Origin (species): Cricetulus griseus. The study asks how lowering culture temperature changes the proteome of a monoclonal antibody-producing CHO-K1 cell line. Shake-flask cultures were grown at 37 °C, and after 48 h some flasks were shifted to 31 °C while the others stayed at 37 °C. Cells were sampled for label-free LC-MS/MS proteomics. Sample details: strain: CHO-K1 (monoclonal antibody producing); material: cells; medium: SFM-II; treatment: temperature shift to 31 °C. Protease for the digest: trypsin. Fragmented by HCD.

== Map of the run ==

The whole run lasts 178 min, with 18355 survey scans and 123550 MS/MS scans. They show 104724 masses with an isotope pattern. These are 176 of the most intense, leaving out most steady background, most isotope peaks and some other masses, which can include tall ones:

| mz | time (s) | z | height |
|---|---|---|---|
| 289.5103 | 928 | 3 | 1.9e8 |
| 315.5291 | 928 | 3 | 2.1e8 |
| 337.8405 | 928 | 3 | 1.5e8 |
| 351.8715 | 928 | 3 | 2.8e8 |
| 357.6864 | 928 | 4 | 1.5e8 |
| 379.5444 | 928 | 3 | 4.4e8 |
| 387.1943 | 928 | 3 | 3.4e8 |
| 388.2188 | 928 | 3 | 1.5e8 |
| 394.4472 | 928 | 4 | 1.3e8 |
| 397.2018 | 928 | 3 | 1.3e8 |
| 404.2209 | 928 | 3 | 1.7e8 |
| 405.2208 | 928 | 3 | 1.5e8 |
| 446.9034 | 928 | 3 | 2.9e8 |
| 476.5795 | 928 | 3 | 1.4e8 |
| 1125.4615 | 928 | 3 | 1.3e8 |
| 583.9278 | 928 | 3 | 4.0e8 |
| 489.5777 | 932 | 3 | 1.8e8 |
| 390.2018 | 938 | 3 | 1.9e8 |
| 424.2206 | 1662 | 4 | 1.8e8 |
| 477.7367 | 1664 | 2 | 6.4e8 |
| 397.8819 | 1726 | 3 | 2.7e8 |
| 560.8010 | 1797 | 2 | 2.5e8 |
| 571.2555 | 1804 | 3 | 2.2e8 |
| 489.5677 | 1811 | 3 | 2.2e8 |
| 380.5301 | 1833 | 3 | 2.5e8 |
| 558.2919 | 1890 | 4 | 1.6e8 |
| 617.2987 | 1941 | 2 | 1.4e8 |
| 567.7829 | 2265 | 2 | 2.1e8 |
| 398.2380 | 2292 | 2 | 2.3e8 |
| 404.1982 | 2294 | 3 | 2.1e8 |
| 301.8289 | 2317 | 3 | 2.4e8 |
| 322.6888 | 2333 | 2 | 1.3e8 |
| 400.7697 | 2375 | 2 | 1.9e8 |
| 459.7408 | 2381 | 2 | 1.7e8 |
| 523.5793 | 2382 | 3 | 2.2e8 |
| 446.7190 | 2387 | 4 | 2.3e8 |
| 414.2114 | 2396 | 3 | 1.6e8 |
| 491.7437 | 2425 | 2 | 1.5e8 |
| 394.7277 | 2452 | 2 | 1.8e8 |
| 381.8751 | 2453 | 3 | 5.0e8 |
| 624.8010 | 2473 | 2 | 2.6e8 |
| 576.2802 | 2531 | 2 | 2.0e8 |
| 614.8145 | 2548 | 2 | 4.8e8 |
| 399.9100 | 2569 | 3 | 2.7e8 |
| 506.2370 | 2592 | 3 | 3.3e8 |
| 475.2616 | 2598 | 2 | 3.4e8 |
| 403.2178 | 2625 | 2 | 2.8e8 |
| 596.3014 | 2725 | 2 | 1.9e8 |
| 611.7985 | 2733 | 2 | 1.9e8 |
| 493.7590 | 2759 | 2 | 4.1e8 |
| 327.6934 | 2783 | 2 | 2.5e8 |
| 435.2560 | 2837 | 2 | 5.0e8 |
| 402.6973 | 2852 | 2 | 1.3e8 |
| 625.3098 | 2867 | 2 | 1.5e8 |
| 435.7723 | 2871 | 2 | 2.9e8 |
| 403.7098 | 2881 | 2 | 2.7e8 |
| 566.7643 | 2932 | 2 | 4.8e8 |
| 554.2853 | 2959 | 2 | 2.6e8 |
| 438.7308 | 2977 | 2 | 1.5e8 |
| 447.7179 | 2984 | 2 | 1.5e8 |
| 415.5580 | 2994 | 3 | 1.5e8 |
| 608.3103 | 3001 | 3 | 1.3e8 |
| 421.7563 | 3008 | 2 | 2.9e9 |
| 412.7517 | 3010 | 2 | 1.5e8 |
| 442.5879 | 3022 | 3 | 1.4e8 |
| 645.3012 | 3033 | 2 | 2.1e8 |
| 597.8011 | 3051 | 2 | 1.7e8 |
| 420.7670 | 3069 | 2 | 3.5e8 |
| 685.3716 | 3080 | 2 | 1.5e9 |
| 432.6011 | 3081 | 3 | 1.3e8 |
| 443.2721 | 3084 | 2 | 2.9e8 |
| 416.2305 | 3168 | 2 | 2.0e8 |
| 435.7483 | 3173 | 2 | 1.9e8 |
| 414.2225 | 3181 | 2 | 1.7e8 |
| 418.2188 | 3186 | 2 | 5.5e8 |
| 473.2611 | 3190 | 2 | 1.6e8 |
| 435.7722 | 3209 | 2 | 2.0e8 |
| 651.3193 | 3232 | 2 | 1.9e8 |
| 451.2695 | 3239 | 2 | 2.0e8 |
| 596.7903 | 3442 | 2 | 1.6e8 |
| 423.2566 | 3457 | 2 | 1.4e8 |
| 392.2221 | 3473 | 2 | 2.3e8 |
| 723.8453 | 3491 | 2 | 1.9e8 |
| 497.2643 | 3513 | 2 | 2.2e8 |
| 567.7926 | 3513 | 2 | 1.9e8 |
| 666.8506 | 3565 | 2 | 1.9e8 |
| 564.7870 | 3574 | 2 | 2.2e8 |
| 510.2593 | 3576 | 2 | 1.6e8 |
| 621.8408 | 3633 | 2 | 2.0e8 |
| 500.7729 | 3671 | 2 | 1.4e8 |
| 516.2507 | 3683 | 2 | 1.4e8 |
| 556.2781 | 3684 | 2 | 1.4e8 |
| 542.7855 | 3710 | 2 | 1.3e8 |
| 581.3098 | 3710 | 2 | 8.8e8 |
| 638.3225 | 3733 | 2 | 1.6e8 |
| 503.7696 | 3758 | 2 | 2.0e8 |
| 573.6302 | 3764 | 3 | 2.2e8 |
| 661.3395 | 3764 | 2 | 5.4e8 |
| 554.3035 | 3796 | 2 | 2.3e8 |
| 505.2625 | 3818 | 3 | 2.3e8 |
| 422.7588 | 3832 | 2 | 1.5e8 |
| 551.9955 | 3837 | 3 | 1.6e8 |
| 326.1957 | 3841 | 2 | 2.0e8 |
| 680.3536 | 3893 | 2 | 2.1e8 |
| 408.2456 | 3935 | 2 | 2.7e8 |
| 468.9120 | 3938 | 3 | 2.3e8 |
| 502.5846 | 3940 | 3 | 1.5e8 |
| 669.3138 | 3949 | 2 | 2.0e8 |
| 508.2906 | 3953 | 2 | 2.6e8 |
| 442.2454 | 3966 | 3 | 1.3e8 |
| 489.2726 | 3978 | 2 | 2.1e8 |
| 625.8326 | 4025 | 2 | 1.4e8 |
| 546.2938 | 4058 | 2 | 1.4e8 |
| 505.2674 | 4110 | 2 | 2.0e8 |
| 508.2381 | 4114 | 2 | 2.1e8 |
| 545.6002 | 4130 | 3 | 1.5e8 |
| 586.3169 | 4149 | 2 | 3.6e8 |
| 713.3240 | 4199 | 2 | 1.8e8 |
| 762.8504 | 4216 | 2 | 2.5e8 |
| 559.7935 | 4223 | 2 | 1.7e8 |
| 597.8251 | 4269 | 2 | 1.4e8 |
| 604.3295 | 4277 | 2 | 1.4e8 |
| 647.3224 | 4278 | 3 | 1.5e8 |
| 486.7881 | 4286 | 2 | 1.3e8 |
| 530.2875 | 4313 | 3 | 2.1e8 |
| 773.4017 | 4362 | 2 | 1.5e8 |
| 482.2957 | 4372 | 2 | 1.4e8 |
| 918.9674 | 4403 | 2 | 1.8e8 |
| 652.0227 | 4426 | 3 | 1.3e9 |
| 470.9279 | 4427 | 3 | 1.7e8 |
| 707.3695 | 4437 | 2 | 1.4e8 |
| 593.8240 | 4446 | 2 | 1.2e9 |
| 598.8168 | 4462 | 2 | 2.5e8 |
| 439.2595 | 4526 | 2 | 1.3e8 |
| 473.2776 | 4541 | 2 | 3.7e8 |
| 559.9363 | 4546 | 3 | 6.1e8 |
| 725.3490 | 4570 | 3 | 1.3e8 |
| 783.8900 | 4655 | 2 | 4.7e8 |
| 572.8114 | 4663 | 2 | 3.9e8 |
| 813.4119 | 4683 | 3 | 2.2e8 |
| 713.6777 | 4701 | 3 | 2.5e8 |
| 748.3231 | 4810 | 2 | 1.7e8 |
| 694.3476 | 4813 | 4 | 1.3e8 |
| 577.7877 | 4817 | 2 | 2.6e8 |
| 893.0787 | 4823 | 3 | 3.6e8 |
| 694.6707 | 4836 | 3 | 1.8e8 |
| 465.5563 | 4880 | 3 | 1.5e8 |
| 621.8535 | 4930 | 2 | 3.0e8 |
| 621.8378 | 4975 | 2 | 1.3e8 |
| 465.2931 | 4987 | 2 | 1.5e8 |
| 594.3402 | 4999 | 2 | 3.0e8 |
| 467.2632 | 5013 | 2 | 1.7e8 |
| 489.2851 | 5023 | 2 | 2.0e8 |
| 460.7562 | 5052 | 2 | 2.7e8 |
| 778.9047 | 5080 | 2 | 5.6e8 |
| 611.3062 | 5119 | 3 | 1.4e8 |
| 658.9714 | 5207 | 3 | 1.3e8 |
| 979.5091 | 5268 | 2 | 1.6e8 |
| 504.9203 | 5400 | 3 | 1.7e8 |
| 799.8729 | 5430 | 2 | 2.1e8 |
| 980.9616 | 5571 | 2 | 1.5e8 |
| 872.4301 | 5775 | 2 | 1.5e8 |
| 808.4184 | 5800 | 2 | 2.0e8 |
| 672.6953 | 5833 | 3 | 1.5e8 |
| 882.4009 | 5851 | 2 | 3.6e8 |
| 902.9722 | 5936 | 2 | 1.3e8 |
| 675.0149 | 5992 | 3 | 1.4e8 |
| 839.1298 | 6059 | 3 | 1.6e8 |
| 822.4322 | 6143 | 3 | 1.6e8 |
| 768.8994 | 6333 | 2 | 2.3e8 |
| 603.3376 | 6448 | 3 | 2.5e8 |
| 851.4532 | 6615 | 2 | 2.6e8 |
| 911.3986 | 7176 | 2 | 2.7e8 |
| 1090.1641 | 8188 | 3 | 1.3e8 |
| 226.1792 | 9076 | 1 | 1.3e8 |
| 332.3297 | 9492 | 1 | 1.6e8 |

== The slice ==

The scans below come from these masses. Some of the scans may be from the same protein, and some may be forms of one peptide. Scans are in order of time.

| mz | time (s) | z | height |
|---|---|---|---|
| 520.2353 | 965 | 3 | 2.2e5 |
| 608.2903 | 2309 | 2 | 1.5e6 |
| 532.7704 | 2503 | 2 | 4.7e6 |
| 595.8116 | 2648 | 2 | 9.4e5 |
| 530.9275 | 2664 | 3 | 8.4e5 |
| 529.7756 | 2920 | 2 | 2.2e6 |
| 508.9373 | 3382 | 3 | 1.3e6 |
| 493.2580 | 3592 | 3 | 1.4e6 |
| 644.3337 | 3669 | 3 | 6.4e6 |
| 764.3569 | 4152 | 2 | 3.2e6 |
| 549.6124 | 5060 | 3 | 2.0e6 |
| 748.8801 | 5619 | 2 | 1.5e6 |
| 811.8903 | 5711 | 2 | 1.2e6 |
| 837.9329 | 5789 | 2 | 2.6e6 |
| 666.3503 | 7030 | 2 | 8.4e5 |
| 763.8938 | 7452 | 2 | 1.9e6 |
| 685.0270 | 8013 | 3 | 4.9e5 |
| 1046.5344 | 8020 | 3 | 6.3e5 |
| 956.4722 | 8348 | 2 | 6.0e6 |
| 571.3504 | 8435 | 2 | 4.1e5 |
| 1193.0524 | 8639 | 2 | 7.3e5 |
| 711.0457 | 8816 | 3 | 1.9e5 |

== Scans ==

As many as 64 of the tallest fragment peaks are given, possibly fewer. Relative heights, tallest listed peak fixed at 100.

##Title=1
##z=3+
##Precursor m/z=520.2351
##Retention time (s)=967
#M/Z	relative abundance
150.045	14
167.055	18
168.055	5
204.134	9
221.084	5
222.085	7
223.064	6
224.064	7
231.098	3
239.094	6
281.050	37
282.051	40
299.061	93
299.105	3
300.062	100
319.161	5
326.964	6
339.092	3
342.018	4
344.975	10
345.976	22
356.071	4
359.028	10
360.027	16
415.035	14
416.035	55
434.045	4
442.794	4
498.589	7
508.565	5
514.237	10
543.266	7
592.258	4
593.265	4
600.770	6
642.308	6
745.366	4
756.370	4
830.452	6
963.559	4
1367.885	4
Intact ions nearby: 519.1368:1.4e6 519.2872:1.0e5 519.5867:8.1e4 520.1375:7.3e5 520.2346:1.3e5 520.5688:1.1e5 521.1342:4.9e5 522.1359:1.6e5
First choice: QETDTEVNHSVN[Deamidated]GK
How sure: 0.75
Identified fragments: 204.134 -> y(2), 319.161 -> y(3), 514.237 -> precursor-H2O³⁺, 543.266 -> y(10)²⁺, 592.258 -> y(11)-NH3²⁺, 600.770 -> y(11)²⁺, 642.308 -> y(6), 756.370 -> y(7)

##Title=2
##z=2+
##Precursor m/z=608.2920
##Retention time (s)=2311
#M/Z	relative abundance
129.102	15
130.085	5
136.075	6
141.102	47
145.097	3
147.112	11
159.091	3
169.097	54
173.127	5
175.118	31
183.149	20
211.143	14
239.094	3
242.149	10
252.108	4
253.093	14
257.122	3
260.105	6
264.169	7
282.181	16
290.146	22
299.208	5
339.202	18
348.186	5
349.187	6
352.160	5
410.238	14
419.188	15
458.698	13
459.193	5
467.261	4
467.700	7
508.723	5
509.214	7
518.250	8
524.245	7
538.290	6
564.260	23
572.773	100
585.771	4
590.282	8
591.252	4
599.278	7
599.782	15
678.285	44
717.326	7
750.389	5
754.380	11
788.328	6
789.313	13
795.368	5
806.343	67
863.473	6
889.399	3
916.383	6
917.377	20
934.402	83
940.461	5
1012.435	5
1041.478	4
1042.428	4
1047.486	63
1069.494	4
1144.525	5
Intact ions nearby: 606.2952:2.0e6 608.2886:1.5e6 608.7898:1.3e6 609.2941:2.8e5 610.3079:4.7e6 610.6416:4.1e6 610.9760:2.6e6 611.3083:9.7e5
First choice: APLQQC[Carbamidomethyl]VEDR
How sure: 0.99
Identified fragments: 141.102 -> a(2), 169.097 -> b(2), 175.118 -> y(1), 183.149 -> internal-PL-CO, 211.143 -> internal-PL, 242.149 -> internal-LQ, 257.122 -> internal-QQ, 260.105 -> internal-C[Carbamidomethyl]V, 264.169 -> b(3)-H2O, 282.181 -> b(3), 290.146 -> y(2), 339.202 -> internal-PLQ, 410.238 -> b(4), 419.188 -> y(3), 458.698 -> y(7)-H2O²⁺, 459.193 -> y(7)-NH3²⁺, 467.261 -> internal-PLQQ, 467.700 -> y(7)²⁺, 518.250 -> y(4), 524.245 -> y(8)²⁺, 538.290 -> b(5), 564.260 -> y(9)-NH3²⁺, 572.773 -> y(9)²⁺, 599.278 -> precursor-H2O²⁺, 599.782 -> precursor-NH3²⁺, 678.285 -> y(5), 788.328 -> y(6)-H2O, 789.313 -> y(6)-NH3, 806.343 -> y(6), 916.383 -> y(7)-H2O, 917.377 -> y(7)-NH3, 934.402 -> y(7), 1041.478 -> b(9), 1047.486 -> y(8), 1144.525 -> y(9)

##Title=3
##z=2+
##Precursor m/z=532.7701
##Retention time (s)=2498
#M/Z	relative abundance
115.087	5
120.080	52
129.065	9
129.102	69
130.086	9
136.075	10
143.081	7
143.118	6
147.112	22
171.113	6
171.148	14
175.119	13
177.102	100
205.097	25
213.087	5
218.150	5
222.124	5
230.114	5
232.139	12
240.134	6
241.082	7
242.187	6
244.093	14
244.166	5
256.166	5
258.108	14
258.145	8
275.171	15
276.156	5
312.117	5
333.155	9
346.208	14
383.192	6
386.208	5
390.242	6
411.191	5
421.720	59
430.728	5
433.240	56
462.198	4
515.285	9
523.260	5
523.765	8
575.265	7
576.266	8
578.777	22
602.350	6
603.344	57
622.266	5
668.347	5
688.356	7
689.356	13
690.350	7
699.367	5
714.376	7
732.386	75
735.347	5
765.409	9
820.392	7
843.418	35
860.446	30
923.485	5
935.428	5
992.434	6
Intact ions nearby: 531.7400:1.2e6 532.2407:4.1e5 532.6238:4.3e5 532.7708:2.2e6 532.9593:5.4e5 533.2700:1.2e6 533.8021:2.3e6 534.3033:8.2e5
First choice: GFQEAVSAGAK
How sure: 0.99
Identified fragments: 120.080 -> imm F, 129.065 -> internal-AG, 129.102 -> y(1)-H2O, 130.086 -> y(1)-NH3, 143.118 -> internal-AV-CO, 147.112 -> y(1), 171.113 -> internal-AV, 177.102 -> a(2), 205.097 -> b(2), 218.150 -> y(2), 230.114 -> internal-QE-CO, 258.108 -> internal-QE, 258.145 -> y(3)-NH3, 275.171 -> y(3), 333.155 -> b(3), 346.208 -> y(4), 421.720 -> y(9)-H2O²⁺, 430.728 -> y(9)²⁺, 433.240 -> y(5), 462.198 -> b(4), 515.285 -> y(6)-NH3, 523.765 -> precursor-H2O²⁺, 603.344 -> y(7), 714.376 -> y(8)-H2O, 732.386 -> y(8), 843.418 -> y(9)-NH3, 860.446 -> y(9)

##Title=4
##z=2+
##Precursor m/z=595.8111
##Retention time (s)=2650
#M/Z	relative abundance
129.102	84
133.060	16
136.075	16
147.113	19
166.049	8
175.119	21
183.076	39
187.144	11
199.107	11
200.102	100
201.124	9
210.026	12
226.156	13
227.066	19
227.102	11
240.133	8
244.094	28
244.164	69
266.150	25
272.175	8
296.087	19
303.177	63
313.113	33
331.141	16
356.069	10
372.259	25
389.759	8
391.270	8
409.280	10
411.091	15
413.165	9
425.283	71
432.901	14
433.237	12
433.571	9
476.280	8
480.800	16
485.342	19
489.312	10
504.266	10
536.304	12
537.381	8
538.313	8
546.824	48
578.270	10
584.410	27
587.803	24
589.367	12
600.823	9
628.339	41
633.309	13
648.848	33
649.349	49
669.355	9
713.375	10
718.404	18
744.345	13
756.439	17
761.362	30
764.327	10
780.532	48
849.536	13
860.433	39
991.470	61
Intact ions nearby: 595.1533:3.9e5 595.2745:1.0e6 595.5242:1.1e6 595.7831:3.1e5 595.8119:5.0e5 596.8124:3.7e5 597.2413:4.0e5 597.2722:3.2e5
First choice: DQS[Phospho]PVVLKPK
How sure: 0.99
Identified fragments: 129.102 -> y(1)-H2O, 147.113 -> y(1), 226.156 -> y(2)-H2O, 227.066 -> b(2)-NH3, 244.094 -> b(2), 244.164 -> y(2), 313.113 -> b(3)-H3PO4, 372.259 -> y(3), 409.280 -> internal-PVVL, 411.091 -> b(3), 425.283 -> y(8)-H3PO4²⁺, 485.342 -> y(4), 489.312 -> y(9)-H3PO4²⁺, 546.824 -> precursor-H3PO4²⁺, 584.410 -> y(5), 780.532 -> y(7)

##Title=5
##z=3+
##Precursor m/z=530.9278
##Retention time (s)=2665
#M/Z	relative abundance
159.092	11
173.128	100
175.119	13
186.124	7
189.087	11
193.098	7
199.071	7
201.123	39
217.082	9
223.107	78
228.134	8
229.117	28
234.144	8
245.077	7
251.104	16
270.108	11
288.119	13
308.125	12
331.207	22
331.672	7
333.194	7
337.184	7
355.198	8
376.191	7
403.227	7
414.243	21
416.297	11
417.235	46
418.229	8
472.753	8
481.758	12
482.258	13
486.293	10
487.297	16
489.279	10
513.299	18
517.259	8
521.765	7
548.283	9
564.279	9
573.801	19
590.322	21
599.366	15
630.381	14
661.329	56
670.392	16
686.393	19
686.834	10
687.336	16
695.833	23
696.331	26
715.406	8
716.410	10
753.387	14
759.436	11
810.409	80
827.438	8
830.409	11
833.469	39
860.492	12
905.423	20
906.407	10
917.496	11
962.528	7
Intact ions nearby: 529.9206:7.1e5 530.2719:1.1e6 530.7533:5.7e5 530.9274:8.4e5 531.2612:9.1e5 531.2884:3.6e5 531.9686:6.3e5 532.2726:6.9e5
First choice: TVEDLKNNESQWK
How sure: 0.99
Identified fragments: 159.092 -> imm W, 173.128 -> a(2), 201.123 -> b(2), 333.194 -> y(2), 517.259 -> y(8)²⁺, 548.283 -> y(4), 573.801 -> y(9)²⁺, 686.834 -> y(11)-H2O²⁺, 687.336 -> y(11)-H2O²⁺ iso1, 695.833 -> y(11)²⁺, 696.331 -> y(11)²⁺ iso1, 905.423 -> y(7)

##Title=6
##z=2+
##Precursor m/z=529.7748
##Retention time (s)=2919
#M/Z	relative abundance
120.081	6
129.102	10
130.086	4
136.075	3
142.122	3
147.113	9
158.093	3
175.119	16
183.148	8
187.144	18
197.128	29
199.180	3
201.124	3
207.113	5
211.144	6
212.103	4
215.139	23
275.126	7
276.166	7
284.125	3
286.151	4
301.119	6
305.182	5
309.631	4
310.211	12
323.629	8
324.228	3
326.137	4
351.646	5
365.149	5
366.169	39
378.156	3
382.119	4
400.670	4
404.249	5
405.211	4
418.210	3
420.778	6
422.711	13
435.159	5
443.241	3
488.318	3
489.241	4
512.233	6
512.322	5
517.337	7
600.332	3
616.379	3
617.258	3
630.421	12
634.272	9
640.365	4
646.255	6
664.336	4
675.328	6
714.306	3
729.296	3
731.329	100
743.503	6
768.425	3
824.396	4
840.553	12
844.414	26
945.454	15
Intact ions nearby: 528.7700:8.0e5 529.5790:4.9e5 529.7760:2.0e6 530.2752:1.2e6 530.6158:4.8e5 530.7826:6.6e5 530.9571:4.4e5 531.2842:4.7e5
First choice: ITLPNDETR
How sure: 0.99
Identified fragments: 158.093 -> y(1)-NH3, 175.119 -> y(1), 183.148 -> internal-LP-CO, 187.144 -> a(2), 197.128 -> b(2)-H2O, 211.144 -> internal-LP, 212.103 -> internal-PN, 215.139 -> b(2), 276.166 -> y(2), 310.211 -> b(3)-H2O, 366.169 -> y(6)²⁺, 405.211 -> y(3), 422.711 -> y(7)²⁺, 634.272 -> y(5), 714.306 -> y(6)-NH3, 731.329 -> y(6), 844.414 -> y(7), 945.454 -> y(8)

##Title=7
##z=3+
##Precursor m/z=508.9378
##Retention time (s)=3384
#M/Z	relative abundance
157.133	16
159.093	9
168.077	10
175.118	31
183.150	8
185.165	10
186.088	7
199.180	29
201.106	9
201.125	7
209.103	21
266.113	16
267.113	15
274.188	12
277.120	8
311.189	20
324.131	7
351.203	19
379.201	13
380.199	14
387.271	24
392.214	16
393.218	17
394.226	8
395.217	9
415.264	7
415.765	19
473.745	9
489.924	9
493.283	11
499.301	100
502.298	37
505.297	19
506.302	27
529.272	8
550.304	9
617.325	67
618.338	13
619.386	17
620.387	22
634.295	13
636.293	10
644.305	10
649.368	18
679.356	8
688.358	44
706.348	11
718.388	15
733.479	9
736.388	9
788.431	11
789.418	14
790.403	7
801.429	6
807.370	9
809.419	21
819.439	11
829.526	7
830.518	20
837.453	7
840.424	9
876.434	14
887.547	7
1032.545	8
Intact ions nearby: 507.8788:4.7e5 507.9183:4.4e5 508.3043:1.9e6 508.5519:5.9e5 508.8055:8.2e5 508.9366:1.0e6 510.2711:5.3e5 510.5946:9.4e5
First choice: LIEHGVSTADDLVR
How sure: 0.99
Identified fragments: 175.118 -> y(1), 199.180 -> a(2), 274.188 -> y(2), 324.131 -> internal-EHG, 387.271 -> y(3), 493.283 -> b(4), 502.298 -> y(4), 550.304 -> b(5), 617.325 -> y(5), 649.368 -> b(6), 688.358 -> y(6), 706.348 -> y(13)²⁺, 718.388 -> b(7)-H2O, 736.388 -> b(7), 789.418 -> y(7), 819.439 -> b(8)-H2O, 837.453 -> b(8), 876.434 -> y(8), 1032.545 -> y(10)

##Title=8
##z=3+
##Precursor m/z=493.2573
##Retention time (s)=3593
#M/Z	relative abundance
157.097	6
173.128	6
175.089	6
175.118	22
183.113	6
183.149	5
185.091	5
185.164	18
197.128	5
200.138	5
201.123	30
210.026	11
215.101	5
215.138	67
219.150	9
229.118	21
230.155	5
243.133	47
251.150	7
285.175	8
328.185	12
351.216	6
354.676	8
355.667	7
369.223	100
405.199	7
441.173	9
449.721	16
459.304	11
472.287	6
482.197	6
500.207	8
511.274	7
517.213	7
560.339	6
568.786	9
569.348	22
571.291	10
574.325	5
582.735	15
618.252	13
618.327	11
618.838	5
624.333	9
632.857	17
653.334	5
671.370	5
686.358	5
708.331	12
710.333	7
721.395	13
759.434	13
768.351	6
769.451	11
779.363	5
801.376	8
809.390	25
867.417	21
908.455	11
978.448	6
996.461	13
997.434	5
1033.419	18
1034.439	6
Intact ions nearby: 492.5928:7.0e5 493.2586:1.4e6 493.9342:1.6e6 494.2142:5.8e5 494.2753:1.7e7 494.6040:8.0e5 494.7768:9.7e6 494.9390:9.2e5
First choice: IEVDLVTHSDPPR
How sure: 0.99
Identified fragments: 173.128 -> internal-VT-CO, 175.118 -> y(1), 183.113 -> internal-VT-H2O, 201.123 -> internal-VT, 215.101 -> internal-VD, 215.138 -> a(2), 229.118 -> internal-EV, 243.133 -> b(2), 328.185 -> internal-VDL, 351.216 -> y(3)-H2O, 354.676 -> y(6)²⁺, 369.223 -> y(3), 405.199 -> y(7)²⁺, 441.173 -> internal-THSD, 511.274 -> y(9)²⁺, 568.786 -> y(10)²⁺, 571.291 -> y(5), 618.327 -> y(11)²⁺, 708.331 -> y(6), 809.390 -> y(7), 908.455 -> y(8)

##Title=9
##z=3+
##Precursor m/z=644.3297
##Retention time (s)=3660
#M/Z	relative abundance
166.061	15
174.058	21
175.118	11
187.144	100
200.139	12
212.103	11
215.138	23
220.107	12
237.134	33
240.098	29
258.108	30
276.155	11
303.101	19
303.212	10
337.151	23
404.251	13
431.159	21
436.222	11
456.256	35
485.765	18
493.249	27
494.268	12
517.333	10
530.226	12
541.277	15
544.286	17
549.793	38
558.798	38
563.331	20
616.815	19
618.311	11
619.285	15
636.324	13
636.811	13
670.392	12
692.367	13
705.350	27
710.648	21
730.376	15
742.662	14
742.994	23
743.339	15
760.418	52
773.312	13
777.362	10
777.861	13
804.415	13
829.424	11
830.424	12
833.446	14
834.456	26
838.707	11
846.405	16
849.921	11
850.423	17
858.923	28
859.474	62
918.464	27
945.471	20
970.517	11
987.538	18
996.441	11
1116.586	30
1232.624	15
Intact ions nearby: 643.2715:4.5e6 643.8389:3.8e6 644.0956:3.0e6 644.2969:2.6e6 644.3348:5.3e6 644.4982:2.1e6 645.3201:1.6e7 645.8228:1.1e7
First choice: TIEQNLSNINVSEADRK
How sure: 0.99
Identified fragments: 187.144 -> a(2), 215.138 -> b(2), 303.212 -> y(2), 616.815 -> y(11)²⁺, 618.311 -> y(5), 705.350 -> y(6), 730.376 -> y(13)²⁺, 804.415 -> y(7), 849.921 -> y(15)-H2O²⁺, 850.423 -> y(15)-NH3²⁺, 858.923 -> y(15)²⁺, 918.464 -> y(8), 1232.624 -> y(11)
Probably co-isolated: VHQGAPLSEAPHDDAHGNFQYDHEAFLGR/5 at m/z 643.90, with 175.118 -> y(1), 237.134 -> b(2), 493.249 -> b(5), 563.331 -> y(5), 692.367 -> y(6), 829.424 -> y(7)

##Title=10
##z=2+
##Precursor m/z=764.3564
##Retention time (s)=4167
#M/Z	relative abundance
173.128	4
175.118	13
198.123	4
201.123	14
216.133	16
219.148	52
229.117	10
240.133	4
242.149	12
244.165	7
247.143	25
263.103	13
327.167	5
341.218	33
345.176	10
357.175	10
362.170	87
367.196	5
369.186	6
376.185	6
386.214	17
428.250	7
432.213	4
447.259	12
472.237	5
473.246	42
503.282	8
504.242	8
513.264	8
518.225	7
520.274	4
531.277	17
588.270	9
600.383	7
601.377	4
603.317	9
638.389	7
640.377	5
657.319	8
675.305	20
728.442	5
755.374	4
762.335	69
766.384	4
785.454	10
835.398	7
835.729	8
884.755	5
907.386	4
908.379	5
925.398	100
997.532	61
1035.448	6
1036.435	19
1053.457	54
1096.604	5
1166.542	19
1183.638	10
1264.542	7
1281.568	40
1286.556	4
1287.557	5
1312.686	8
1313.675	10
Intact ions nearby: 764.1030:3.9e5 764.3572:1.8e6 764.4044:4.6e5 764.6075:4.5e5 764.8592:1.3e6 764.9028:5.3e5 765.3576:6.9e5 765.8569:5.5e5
First choice: VFDLQYSSDSPNR
How sure: 0.99
Identified fragments: 175.118 -> y(1), 201.123 -> internal-DL-CO, 219.148 -> a(2), 229.117 -> internal-DL, 242.149 -> internal-LQ, 247.143 -> b(2), 263.103 -> internal-FD, 357.175 -> internal-DLQ, 362.170 -> b(3), 369.186 -> y(3)-NH3, 376.185 -> internal-FDL, 386.214 -> y(3), 473.246 -> y(4), 504.242 -> internal-FDLQ, 518.225 -> y(9)-H2O²⁺, 588.270 -> y(5), 603.317 -> b(5), 675.305 -> y(6), 762.335 -> y(7), 835.398 -> b(7)-H2O, 907.386 -> y(8)-H2O, 908.379 -> y(8)-NH3, 925.398 -> y(8), 1035.448 -> y(9)-H2O, 1036.435 -> y(9)-NH3, 1053.457 -> y(9), 1166.542 -> y(10), 1264.542 -> y(11)-NH3, 1281.568 -> y(11)
Probably co-isolated: SKESVPDFPLSPPK/2 at m/z 764.40, with 216.133 -> b(2), 244.165 -> y(2), 341.218 -> y(3), 345.176 -> b(3), 428.250 -> y(4), 531.277 -> b(5), 638.389 -> y(6), 785.454 -> y(7), 997.532 -> y(9), 1096.604 -> y(10), 1183.638 -> y(11)

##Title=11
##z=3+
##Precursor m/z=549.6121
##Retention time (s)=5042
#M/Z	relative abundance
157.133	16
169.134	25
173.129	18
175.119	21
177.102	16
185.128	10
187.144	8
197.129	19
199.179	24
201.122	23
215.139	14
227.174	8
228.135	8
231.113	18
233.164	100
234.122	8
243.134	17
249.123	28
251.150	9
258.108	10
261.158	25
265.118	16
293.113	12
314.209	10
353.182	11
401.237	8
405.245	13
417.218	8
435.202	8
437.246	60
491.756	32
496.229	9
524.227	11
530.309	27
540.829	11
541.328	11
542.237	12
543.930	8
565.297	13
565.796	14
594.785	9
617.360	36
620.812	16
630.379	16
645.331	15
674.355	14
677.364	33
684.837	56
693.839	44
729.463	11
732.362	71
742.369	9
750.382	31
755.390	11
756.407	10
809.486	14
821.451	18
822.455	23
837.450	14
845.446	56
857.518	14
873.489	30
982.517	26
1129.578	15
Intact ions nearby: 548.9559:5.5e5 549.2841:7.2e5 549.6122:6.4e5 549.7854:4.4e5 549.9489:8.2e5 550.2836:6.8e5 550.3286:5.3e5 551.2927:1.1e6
First choice: FLEQFHLSDINQR
How sure: 0.99
Identified fragments: 173.129 -> internal-LS-CO, 175.119 -> y(1), 201.122 -> internal-LS, 215.139 -> internal-LE-CO, 228.135 -> internal-IN, 233.164 -> a(2), 243.134 -> internal-LE, 251.150 -> internal-HL, 258.108 -> internal-EQ, 261.158 -> b(2), 417.218 -> y(3), 491.756 -> y(8)²⁺, 530.309 -> y(4), 542.237 -> internal-EQFH, 543.930 -> precursor-NH3³⁺, 565.297 -> y(9)²⁺, 565.796 -> y(9)²⁺ iso1, 620.812 -> y(10)-NH3²⁺, 645.331 -> y(5), 684.837 -> y(11)-H2O²⁺, 693.839 -> y(11)²⁺, 732.362 -> y(6), 750.382 -> y(12)²⁺, 845.446 -> y(7), 982.517 -> y(8), 1129.578 -> y(9)

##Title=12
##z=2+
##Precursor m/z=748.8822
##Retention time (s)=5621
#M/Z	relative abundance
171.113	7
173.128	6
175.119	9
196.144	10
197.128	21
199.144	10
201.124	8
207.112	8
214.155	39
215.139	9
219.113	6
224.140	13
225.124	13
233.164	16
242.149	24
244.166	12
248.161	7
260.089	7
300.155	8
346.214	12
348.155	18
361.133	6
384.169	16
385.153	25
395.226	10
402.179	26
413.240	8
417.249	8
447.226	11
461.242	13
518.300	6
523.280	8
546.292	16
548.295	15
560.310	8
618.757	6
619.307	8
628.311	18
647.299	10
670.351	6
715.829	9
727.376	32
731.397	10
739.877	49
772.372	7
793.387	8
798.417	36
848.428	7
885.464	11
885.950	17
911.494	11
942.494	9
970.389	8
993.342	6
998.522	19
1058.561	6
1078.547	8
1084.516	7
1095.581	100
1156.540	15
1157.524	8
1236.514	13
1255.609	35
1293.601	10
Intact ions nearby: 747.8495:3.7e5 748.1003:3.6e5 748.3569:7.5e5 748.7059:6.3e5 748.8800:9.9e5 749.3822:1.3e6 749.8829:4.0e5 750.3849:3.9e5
First choice: QLC[Carbamidomethyl]PSLAGFQFTK
How sure: 0.99
Identified fragments: 173.128 -> internal-SL-CO, 201.124 -> internal-SL, 214.155 -> a(2), 224.140 -> b(2)-H2O, 225.124 -> b(2)-NH3, 242.149 -> b(2), 248.161 -> y(2), 384.169 -> b(3)-H2O, 385.153 -> b(3)-NH3, 395.226 -> y(3), 402.179 -> b(3), 523.280 -> y(4), 548.295 -> y(10)²⁺, 619.307 -> y(11)-H2O²⁺, 628.311 -> y(11)²⁺, 670.351 -> y(5), 727.376 -> y(6), 739.877 -> precursor-H2O²⁺, 798.417 -> y(7), 911.494 -> y(8), 998.522 -> y(9), 1078.547 -> y(10)-NH3, 1084.516 -> b(10)-H2O, 1095.581 -> y(10), 1255.609 -> y(11)

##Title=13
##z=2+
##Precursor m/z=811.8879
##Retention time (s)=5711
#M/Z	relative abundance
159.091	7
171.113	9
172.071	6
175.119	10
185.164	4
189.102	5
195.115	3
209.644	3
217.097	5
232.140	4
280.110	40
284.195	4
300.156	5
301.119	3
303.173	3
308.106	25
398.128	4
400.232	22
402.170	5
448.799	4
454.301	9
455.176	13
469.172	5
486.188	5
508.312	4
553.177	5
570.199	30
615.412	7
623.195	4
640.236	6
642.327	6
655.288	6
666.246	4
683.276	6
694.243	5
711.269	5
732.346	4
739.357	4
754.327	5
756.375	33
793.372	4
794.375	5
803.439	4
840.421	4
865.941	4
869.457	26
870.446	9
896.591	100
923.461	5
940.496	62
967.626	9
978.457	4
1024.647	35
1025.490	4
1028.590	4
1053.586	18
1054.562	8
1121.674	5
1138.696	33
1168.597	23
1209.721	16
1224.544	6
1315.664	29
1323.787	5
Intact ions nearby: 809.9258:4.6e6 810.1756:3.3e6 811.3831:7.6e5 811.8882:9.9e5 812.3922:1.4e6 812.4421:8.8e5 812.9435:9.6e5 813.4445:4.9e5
First choice: C[Carbamidomethyl]FFDIAINNQPAGR
How sure: 0.99
Identified fragments: 175.119 -> y(1), 232.140 -> y(2), 280.110 -> a(2), 300.156 -> internal-DIA, 303.173 -> y(3), 308.106 -> b(2), 400.232 -> y(4), 455.176 -> b(3), 570.199 -> b(4), 642.327 -> y(6), 655.288 -> a(5), 683.276 -> b(5), 739.357 -> y(7)-NH3, 754.327 -> b(6), 756.375 -> y(7), 869.457 -> y(8), 923.461 -> y(9)-NH3, 940.496 -> y(9), 1053.586 -> y(10), 1168.597 -> y(11), 1315.664 -> y(12)
Probably co-isolated: GNENANGAPAITLLIR/2 at m/z 812.44, with 172.071 -> b(2), 896.591 -> y(8), 967.626 -> y(9), 1024.647 -> y(10), 1138.696 -> y(11)

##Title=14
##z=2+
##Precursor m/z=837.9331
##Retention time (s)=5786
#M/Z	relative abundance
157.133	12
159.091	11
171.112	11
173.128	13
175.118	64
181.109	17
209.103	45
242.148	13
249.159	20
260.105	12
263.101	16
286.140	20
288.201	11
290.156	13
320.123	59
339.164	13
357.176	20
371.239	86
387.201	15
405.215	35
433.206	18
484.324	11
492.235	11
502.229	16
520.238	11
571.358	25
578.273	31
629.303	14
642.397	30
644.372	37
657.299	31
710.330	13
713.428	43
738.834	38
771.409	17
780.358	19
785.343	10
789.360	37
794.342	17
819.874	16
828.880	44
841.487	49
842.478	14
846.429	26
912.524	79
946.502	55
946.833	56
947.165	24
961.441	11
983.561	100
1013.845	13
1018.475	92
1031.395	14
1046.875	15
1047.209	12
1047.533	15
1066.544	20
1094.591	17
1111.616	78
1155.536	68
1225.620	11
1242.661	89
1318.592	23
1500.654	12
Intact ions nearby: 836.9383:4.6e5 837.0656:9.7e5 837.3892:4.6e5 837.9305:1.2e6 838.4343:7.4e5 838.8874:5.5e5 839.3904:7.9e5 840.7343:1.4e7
First choice: FDGIMQAAQAASIPVR
How sure: 0.99
Identified fragments: 171.112 -> internal-GI, 175.118 -> y(1), 260.105 -> internal-MQ, 263.101 -> b(2), 286.140 -> internal-DGI, 320.123 -> b(3), 371.239 -> y(3), 405.215 -> a(4), 433.206 -> b(4), 484.324 -> y(4), 571.358 -> y(5), 642.397 -> y(6), 713.428 -> y(7), 841.487 -> y(8), 912.524 -> y(9), 983.561 -> y(10), 1094.591 -> y(11)-NH3, 1111.616 -> y(11), 1242.661 -> y(12)

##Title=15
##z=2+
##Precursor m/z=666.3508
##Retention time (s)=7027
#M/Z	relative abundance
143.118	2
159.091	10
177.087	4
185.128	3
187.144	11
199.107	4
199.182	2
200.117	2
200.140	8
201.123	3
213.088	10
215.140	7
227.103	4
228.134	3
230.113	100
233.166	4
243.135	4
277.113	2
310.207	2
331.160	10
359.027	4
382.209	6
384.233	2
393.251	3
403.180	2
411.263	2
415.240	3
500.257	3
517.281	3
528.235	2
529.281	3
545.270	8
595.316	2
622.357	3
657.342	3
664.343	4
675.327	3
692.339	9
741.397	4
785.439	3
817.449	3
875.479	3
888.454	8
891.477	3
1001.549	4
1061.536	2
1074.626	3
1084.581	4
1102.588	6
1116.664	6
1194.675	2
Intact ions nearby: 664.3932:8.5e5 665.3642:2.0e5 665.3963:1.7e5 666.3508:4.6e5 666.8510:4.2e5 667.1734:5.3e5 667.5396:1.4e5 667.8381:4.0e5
First choice: FPGINYPVLTPN
How sure: 0.99
Identified fragments: 187.144 -> internal-LT-CO, 199.107 -> internal-TP, 200.140 -> internal-IN-CO, 213.088 -> y(2)-NH3, 215.140 -> internal-LT, 228.134 -> internal-IN, 230.113 -> y(2), 331.160 -> y(3), 382.209 -> internal-PGIN, 411.263 -> internal-PVLT, 415.240 -> b(4), 529.281 -> b(5), 545.270 -> internal-PGINY, 622.357 -> y(6)-H2O, 657.342 -> precursor-H2O²⁺, 664.343 -> a(6), 692.339 -> b(6), 888.454 -> b(8), 1001.549 -> b(9), 1084.581 -> b(10)-H2O, 1102.588 -> b(10)

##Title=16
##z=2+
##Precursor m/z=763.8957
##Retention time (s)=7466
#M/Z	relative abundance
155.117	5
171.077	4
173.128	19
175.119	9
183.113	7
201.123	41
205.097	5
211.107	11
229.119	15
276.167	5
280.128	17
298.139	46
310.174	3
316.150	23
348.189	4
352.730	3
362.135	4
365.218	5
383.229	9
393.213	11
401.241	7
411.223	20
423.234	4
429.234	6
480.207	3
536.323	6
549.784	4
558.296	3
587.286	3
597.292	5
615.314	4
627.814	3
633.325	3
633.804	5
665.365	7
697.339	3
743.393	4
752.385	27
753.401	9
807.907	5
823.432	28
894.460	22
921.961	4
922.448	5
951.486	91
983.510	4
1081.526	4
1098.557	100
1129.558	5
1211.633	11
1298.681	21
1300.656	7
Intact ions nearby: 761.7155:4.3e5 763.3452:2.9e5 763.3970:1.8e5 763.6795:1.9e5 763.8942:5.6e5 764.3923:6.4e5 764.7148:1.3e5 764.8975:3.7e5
First choice: EVSIFGAASELFTR
How sure: 0.99
Identified fragments: 175.119 -> y(1), 201.123 -> a(2), 205.097 -> internal-FG, 211.107 -> b(2)-H2O, 229.119 -> b(2), 276.167 -> y(2), 298.139 -> b(3)-H2O, 316.150 -> b(3), 348.189 -> internal-SIF, 401.241 -> a(4), 411.223 -> b(4)-H2O, 423.234 -> y(3), 429.234 -> b(4), 536.323 -> y(4), 549.784 -> y(10)²⁺, 558.296 -> b(5)-H2O, 615.314 -> b(6)-H2O, 633.325 -> b(6), 665.365 -> y(5), 752.385 -> y(6), 823.432 -> y(7), 894.460 -> y(8), 951.486 -> y(9), 1081.526 -> y(10)-NH3, 1098.557 -> y(10), 1211.633 -> y(11), 1298.681 -> y(12)

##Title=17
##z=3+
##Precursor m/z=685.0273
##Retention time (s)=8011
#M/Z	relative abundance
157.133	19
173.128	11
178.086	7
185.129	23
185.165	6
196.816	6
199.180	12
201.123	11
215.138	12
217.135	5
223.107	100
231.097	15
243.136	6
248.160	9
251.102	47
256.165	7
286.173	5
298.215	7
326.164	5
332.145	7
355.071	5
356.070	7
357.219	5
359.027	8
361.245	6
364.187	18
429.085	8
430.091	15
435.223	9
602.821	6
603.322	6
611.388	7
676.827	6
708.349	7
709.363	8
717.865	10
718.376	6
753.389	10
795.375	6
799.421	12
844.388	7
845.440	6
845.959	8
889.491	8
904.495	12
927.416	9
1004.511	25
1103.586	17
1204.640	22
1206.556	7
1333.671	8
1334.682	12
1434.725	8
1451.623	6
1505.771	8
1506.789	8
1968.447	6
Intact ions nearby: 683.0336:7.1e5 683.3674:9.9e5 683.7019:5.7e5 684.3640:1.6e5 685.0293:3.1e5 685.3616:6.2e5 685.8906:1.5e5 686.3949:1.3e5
First choice: SYLALATETVDMFHLLTK
How sure: 0.99
Identified fragments: 157.133 -> internal-LA-CO, 173.128 -> internal-TV-CO, 185.129 -> internal-LA, 201.123 -> internal-TV, 215.138 -> internal-LT, 223.107 -> a(2), 231.097 -> internal-TE, 248.160 -> y(2), 251.102 -> b(2), 256.165 -> internal-ALA, 286.173 -> internal-LAT, 332.145 -> internal-TET, 361.245 -> y(3), 364.187 -> b(3), 435.223 -> b(4), 602.821 -> y(10)²⁺, 603.322 -> y(10)²⁺ iso1, 611.388 -> y(5), 709.363 -> y(12)-NH3²⁺, 717.865 -> y(12)²⁺, 753.389 -> y(13)²⁺, 845.440 -> y(15)²⁺, 889.491 -> y(7), 1004.511 -> y(8), 1103.586 -> y(9), 1204.640 -> y(10), 1333.671 -> y(11), 1334.682 -> y(11) iso1, 1434.725 -> y(12), 1505.771 -> y(13)

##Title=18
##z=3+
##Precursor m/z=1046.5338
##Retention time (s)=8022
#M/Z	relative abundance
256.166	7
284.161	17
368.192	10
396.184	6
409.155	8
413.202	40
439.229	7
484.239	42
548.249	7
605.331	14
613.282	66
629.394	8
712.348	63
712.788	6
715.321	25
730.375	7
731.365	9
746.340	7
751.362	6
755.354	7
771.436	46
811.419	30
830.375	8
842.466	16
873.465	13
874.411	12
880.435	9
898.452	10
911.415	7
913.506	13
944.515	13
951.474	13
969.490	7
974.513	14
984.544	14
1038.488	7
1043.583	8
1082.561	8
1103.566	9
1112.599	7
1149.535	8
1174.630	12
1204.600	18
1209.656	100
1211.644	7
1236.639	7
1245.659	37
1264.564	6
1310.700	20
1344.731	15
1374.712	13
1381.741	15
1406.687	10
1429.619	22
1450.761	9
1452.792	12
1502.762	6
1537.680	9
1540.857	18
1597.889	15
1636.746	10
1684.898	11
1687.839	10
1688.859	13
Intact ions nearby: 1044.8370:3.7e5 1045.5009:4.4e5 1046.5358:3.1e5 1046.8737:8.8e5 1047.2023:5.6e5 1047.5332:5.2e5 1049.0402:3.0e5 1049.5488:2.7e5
First choice: [Acetyl]-AVAEAEVVSALTADSAGTAATPGAAAAPQAQLSK
How sure: 0.99
Identified fragments: 256.166 -> a(3), 284.161 -> b(3), 368.192 -> internal-AAPQ, 413.202 -> b(4), 439.229 -> internal-PGAAAA, 484.239 -> b(5), 605.331 -> y(13)²⁺, 613.282 -> b(6), 712.348 -> b(7), 771.436 -> y(7), 811.419 -> b(8), 842.466 -> y(8), 880.435 -> b(9)-H2O, 898.452 -> b(9), 913.506 -> y(9), 951.474 -> b(10)-H2O, 969.490 -> b(10), 984.544 -> y(10), 1082.561 -> b(11), 1112.599 -> y(12), 1209.656 -> y(13), 1236.639 -> b(13)-H2O, 1310.700 -> y(14), 1381.741 -> y(15), 1452.792 -> y(16)
Probably co-isolated: YMNSGPVVAMVWEGLNVVK/2 at m/z 1047.03, with 409.155 -> b(3), 629.394 -> y(6), 944.515 -> y(8), 1043.583 -> y(9), 1149.535 -> b(11), 1174.630 -> y(10), 1245.659 -> y(11), 1344.731 -> y(12), 1540.857 -> y(14), 1684.898 -> y(16)

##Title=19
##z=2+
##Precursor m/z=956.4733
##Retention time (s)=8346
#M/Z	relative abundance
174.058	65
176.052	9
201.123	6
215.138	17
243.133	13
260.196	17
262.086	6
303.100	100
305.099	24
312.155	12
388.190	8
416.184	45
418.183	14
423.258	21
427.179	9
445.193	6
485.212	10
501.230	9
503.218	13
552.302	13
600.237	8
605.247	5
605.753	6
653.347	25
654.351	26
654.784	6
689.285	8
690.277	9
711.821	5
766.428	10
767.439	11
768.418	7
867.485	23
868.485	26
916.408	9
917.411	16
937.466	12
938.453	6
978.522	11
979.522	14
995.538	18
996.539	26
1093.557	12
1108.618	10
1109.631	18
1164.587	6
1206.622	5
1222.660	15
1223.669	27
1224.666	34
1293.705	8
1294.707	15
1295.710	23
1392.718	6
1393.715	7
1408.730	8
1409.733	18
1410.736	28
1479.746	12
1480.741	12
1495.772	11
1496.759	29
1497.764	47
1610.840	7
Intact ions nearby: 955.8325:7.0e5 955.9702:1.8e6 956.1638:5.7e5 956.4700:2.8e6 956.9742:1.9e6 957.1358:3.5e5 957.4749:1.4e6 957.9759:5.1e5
First choice: [Carbamyl]-MELSDANLQTLTEYLK
How sure: 0.80
Identified fragments: 260.196 -> y(2), 423.258 -> y(3), 445.193 -> internal-ELSD, 552.302 -> y(4), 653.347 -> y(5), 690.277 -> b(6), 766.428 -> y(6), 867.485 -> y(7), 917.411 -> b(8), 978.522 -> y(8)-NH3, 995.538 -> y(8), 1108.618 -> y(9), 1222.660 -> y(10), 1293.705 -> y(11), 1408.730 -> y(12), 1495.772 -> y(13)

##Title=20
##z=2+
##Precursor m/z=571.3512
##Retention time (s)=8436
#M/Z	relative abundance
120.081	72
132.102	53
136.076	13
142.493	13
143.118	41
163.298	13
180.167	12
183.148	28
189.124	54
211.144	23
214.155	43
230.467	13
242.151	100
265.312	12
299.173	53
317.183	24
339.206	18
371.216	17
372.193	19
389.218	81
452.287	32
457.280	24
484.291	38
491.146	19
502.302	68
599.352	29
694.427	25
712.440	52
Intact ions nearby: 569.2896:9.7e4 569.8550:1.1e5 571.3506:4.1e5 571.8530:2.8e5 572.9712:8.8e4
First choice: QIFIPILQGL
How sure: 0.99
Identified fragments: 120.081 -> imm F, 132.102 -> y(1), 183.148 -> internal-IP-CO, 189.124 -> y(2), 211.144 -> internal-IP, 214.155 -> a(2), 242.151 -> b(2), 299.173 -> y(3)-H2O, 317.183 -> y(3), 372.193 -> b(3)-NH3, 389.218 -> b(3), 452.287 -> internal-PILQ, 484.291 -> b(4)-H2O, 502.302 -> b(4), 599.352 -> b(5), 694.427 -> b(6)-H2O, 712.440 -> b(6)

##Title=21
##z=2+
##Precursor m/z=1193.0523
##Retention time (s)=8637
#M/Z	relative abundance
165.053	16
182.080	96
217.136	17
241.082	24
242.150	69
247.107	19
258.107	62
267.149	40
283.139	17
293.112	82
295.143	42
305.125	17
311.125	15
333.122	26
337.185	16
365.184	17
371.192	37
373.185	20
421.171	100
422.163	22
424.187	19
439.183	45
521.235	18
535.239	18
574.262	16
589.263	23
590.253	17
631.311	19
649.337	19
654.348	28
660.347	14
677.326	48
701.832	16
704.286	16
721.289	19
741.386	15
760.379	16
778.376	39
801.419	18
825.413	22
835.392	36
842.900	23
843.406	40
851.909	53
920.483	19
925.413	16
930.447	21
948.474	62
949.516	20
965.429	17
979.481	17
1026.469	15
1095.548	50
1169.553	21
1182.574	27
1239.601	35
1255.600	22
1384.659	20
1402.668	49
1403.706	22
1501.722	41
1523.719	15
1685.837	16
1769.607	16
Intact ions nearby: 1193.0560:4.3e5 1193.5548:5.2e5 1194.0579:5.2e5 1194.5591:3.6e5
First choice: FFEGPVTGIFSGYVNSMLQEY
How sure: 0.99
Identified fragments: 182.080 -> y(1), 242.150 -> internal-LQ, 258.107 -> internal-QE, 267.149 -> a(2), 293.112 -> y(2)-H2O, 295.143 -> b(2), 311.125 -> y(2), 333.122 -> internal-NSM, 371.192 -> internal-LQE, 421.171 -> y(3)-H2O, 422.163 -> y(3)-NH3, 424.187 -> b(3), 439.183 -> y(3), 535.239 -> y(4)-NH3, 649.337 -> a(6), 677.326 -> b(6), 760.379 -> b(7)-H2O, 778.376 -> b(7), 835.392 -> b(8), 920.483 -> a(9), 948.474 -> b(9), 965.429 -> y(8)-H2O, 1095.548 -> b(10), 1182.574 -> b(11), 1239.601 -> b(12), 1384.659 -> b(13)-H2O, 1402.668 -> b(13), 1501.722 -> b(14)

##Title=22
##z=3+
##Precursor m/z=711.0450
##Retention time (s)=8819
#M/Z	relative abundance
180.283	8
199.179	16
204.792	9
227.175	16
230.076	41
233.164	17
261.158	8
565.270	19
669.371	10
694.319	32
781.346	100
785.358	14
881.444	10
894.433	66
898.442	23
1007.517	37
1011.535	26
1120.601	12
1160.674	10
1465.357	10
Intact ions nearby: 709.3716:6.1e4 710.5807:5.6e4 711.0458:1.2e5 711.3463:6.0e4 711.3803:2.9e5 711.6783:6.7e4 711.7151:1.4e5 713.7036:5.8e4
First choice: DNIEEALLLLLISESMATR
How sure: 0.99
Identified fragments: 199.179 -> internal-LL-CO, 227.175 -> internal-LL, 230.076 -> b(2), 565.270 -> y(5), 694.319 -> y(6), 781.346 -> y(7), 785.358 -> b(7), 894.433 -> y(8), 898.442 -> b(8), 1007.517 -> y(9), 1011.535 -> b(9), 1120.601 -> y(10)

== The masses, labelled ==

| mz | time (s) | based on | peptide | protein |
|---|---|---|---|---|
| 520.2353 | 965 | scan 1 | QETDTEVNHSVN[Deamidated]GK (uncertain) | Ncaph, if the peptide is right |
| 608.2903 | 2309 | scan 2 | APLQQC[Carbamidomethyl]VEDR | Ncaph |
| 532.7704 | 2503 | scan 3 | GFQEAVSAGAK | Hmgcl |
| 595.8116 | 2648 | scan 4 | DQS[Phospho]PVVLKPK | Ppig |
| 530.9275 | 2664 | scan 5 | TVEDLKNNESQWK | Ube4b |
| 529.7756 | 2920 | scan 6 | ITLPNDETR | Ube4b |
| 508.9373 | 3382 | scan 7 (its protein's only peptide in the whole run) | LIEHGVSTADDLVR | Crlf3 (rests on one peptide) |
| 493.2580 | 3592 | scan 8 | IEVDLVTHSDPPR | Nfkb2 |
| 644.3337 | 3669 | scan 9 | TIEQNLSNINVSEADRK | Ncaph |
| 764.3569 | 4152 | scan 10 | VFDLQYSSDSPNR | Ncaph |
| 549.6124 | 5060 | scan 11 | FLEQFHLSDINQR | Phenylalanine--tRNA ligase, mitochondrial (G3GZ27) |
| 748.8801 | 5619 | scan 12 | QLC[Carbamidomethyl]PSLAGFQFTK | Ncaph |
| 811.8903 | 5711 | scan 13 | C[Carbamidomethyl]FFDIAINNQPAGR | Ppig |
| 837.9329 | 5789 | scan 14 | FDGIMQAAQAASIPVR | Hmgcl |
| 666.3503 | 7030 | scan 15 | FPGINYPVLTPN | Hmgcl |
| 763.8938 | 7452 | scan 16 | EVSIFGAASELFTR | Hmgcl |
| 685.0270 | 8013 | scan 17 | SYLALATETVDMFHLLTK | Ube4b |
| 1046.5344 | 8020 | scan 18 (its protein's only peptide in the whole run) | [Acetyl]-AVAEAEVVSALTADSAGTAATPGAAAAPQAQLSK | Trub1 (rests on one peptide) |
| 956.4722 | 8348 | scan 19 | [Carbamyl]-MELSDANLQTLTEYLK (uncertain) | Cse1l, if the peptide is right |
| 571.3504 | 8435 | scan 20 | QIFIPILQGL | Ube4b |
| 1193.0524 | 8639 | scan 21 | FFEGPVTGIFSGYVNSMLQEY | Cse1l |
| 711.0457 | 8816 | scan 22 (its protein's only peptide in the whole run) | DNIEEALLLLLISESMATR | Ttc7a (rests on one peptide) |

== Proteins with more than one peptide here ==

- Scans 2, 9, 10 and 12: 4 peptides of Condensin complex subunit 2 (Ncaph, A0A9J7JTW2). These scans cover residues 73-85, 216-232 and 298-320 of its 734 residues. Scan 1 may belong here too.
- Scans 3, 14, 15 and 16: 4 peptides of Hydroxymethylglutaryl-CoA lyase, mitochondrial (Hmgcl, A0A9J7FCZ1). These scans cover residues 107-118, 121-145 and 159-174 of its 334 residues.
- Scans 4 and 13: 2 peptides of peptidylprolyl isomerase (Ppig, G3GU87). These scans cover residues 10-23 and 683-692 of its 748 residues.
- Scans 5, 6, 17 and 20: 4 peptides of Ubiquitin conjugation factor E4 (Ube4b, A0A9J7GMX7). These scans cover residues 623-632, 823-831, 894-906 and 1190-1207 of its 1407 residues.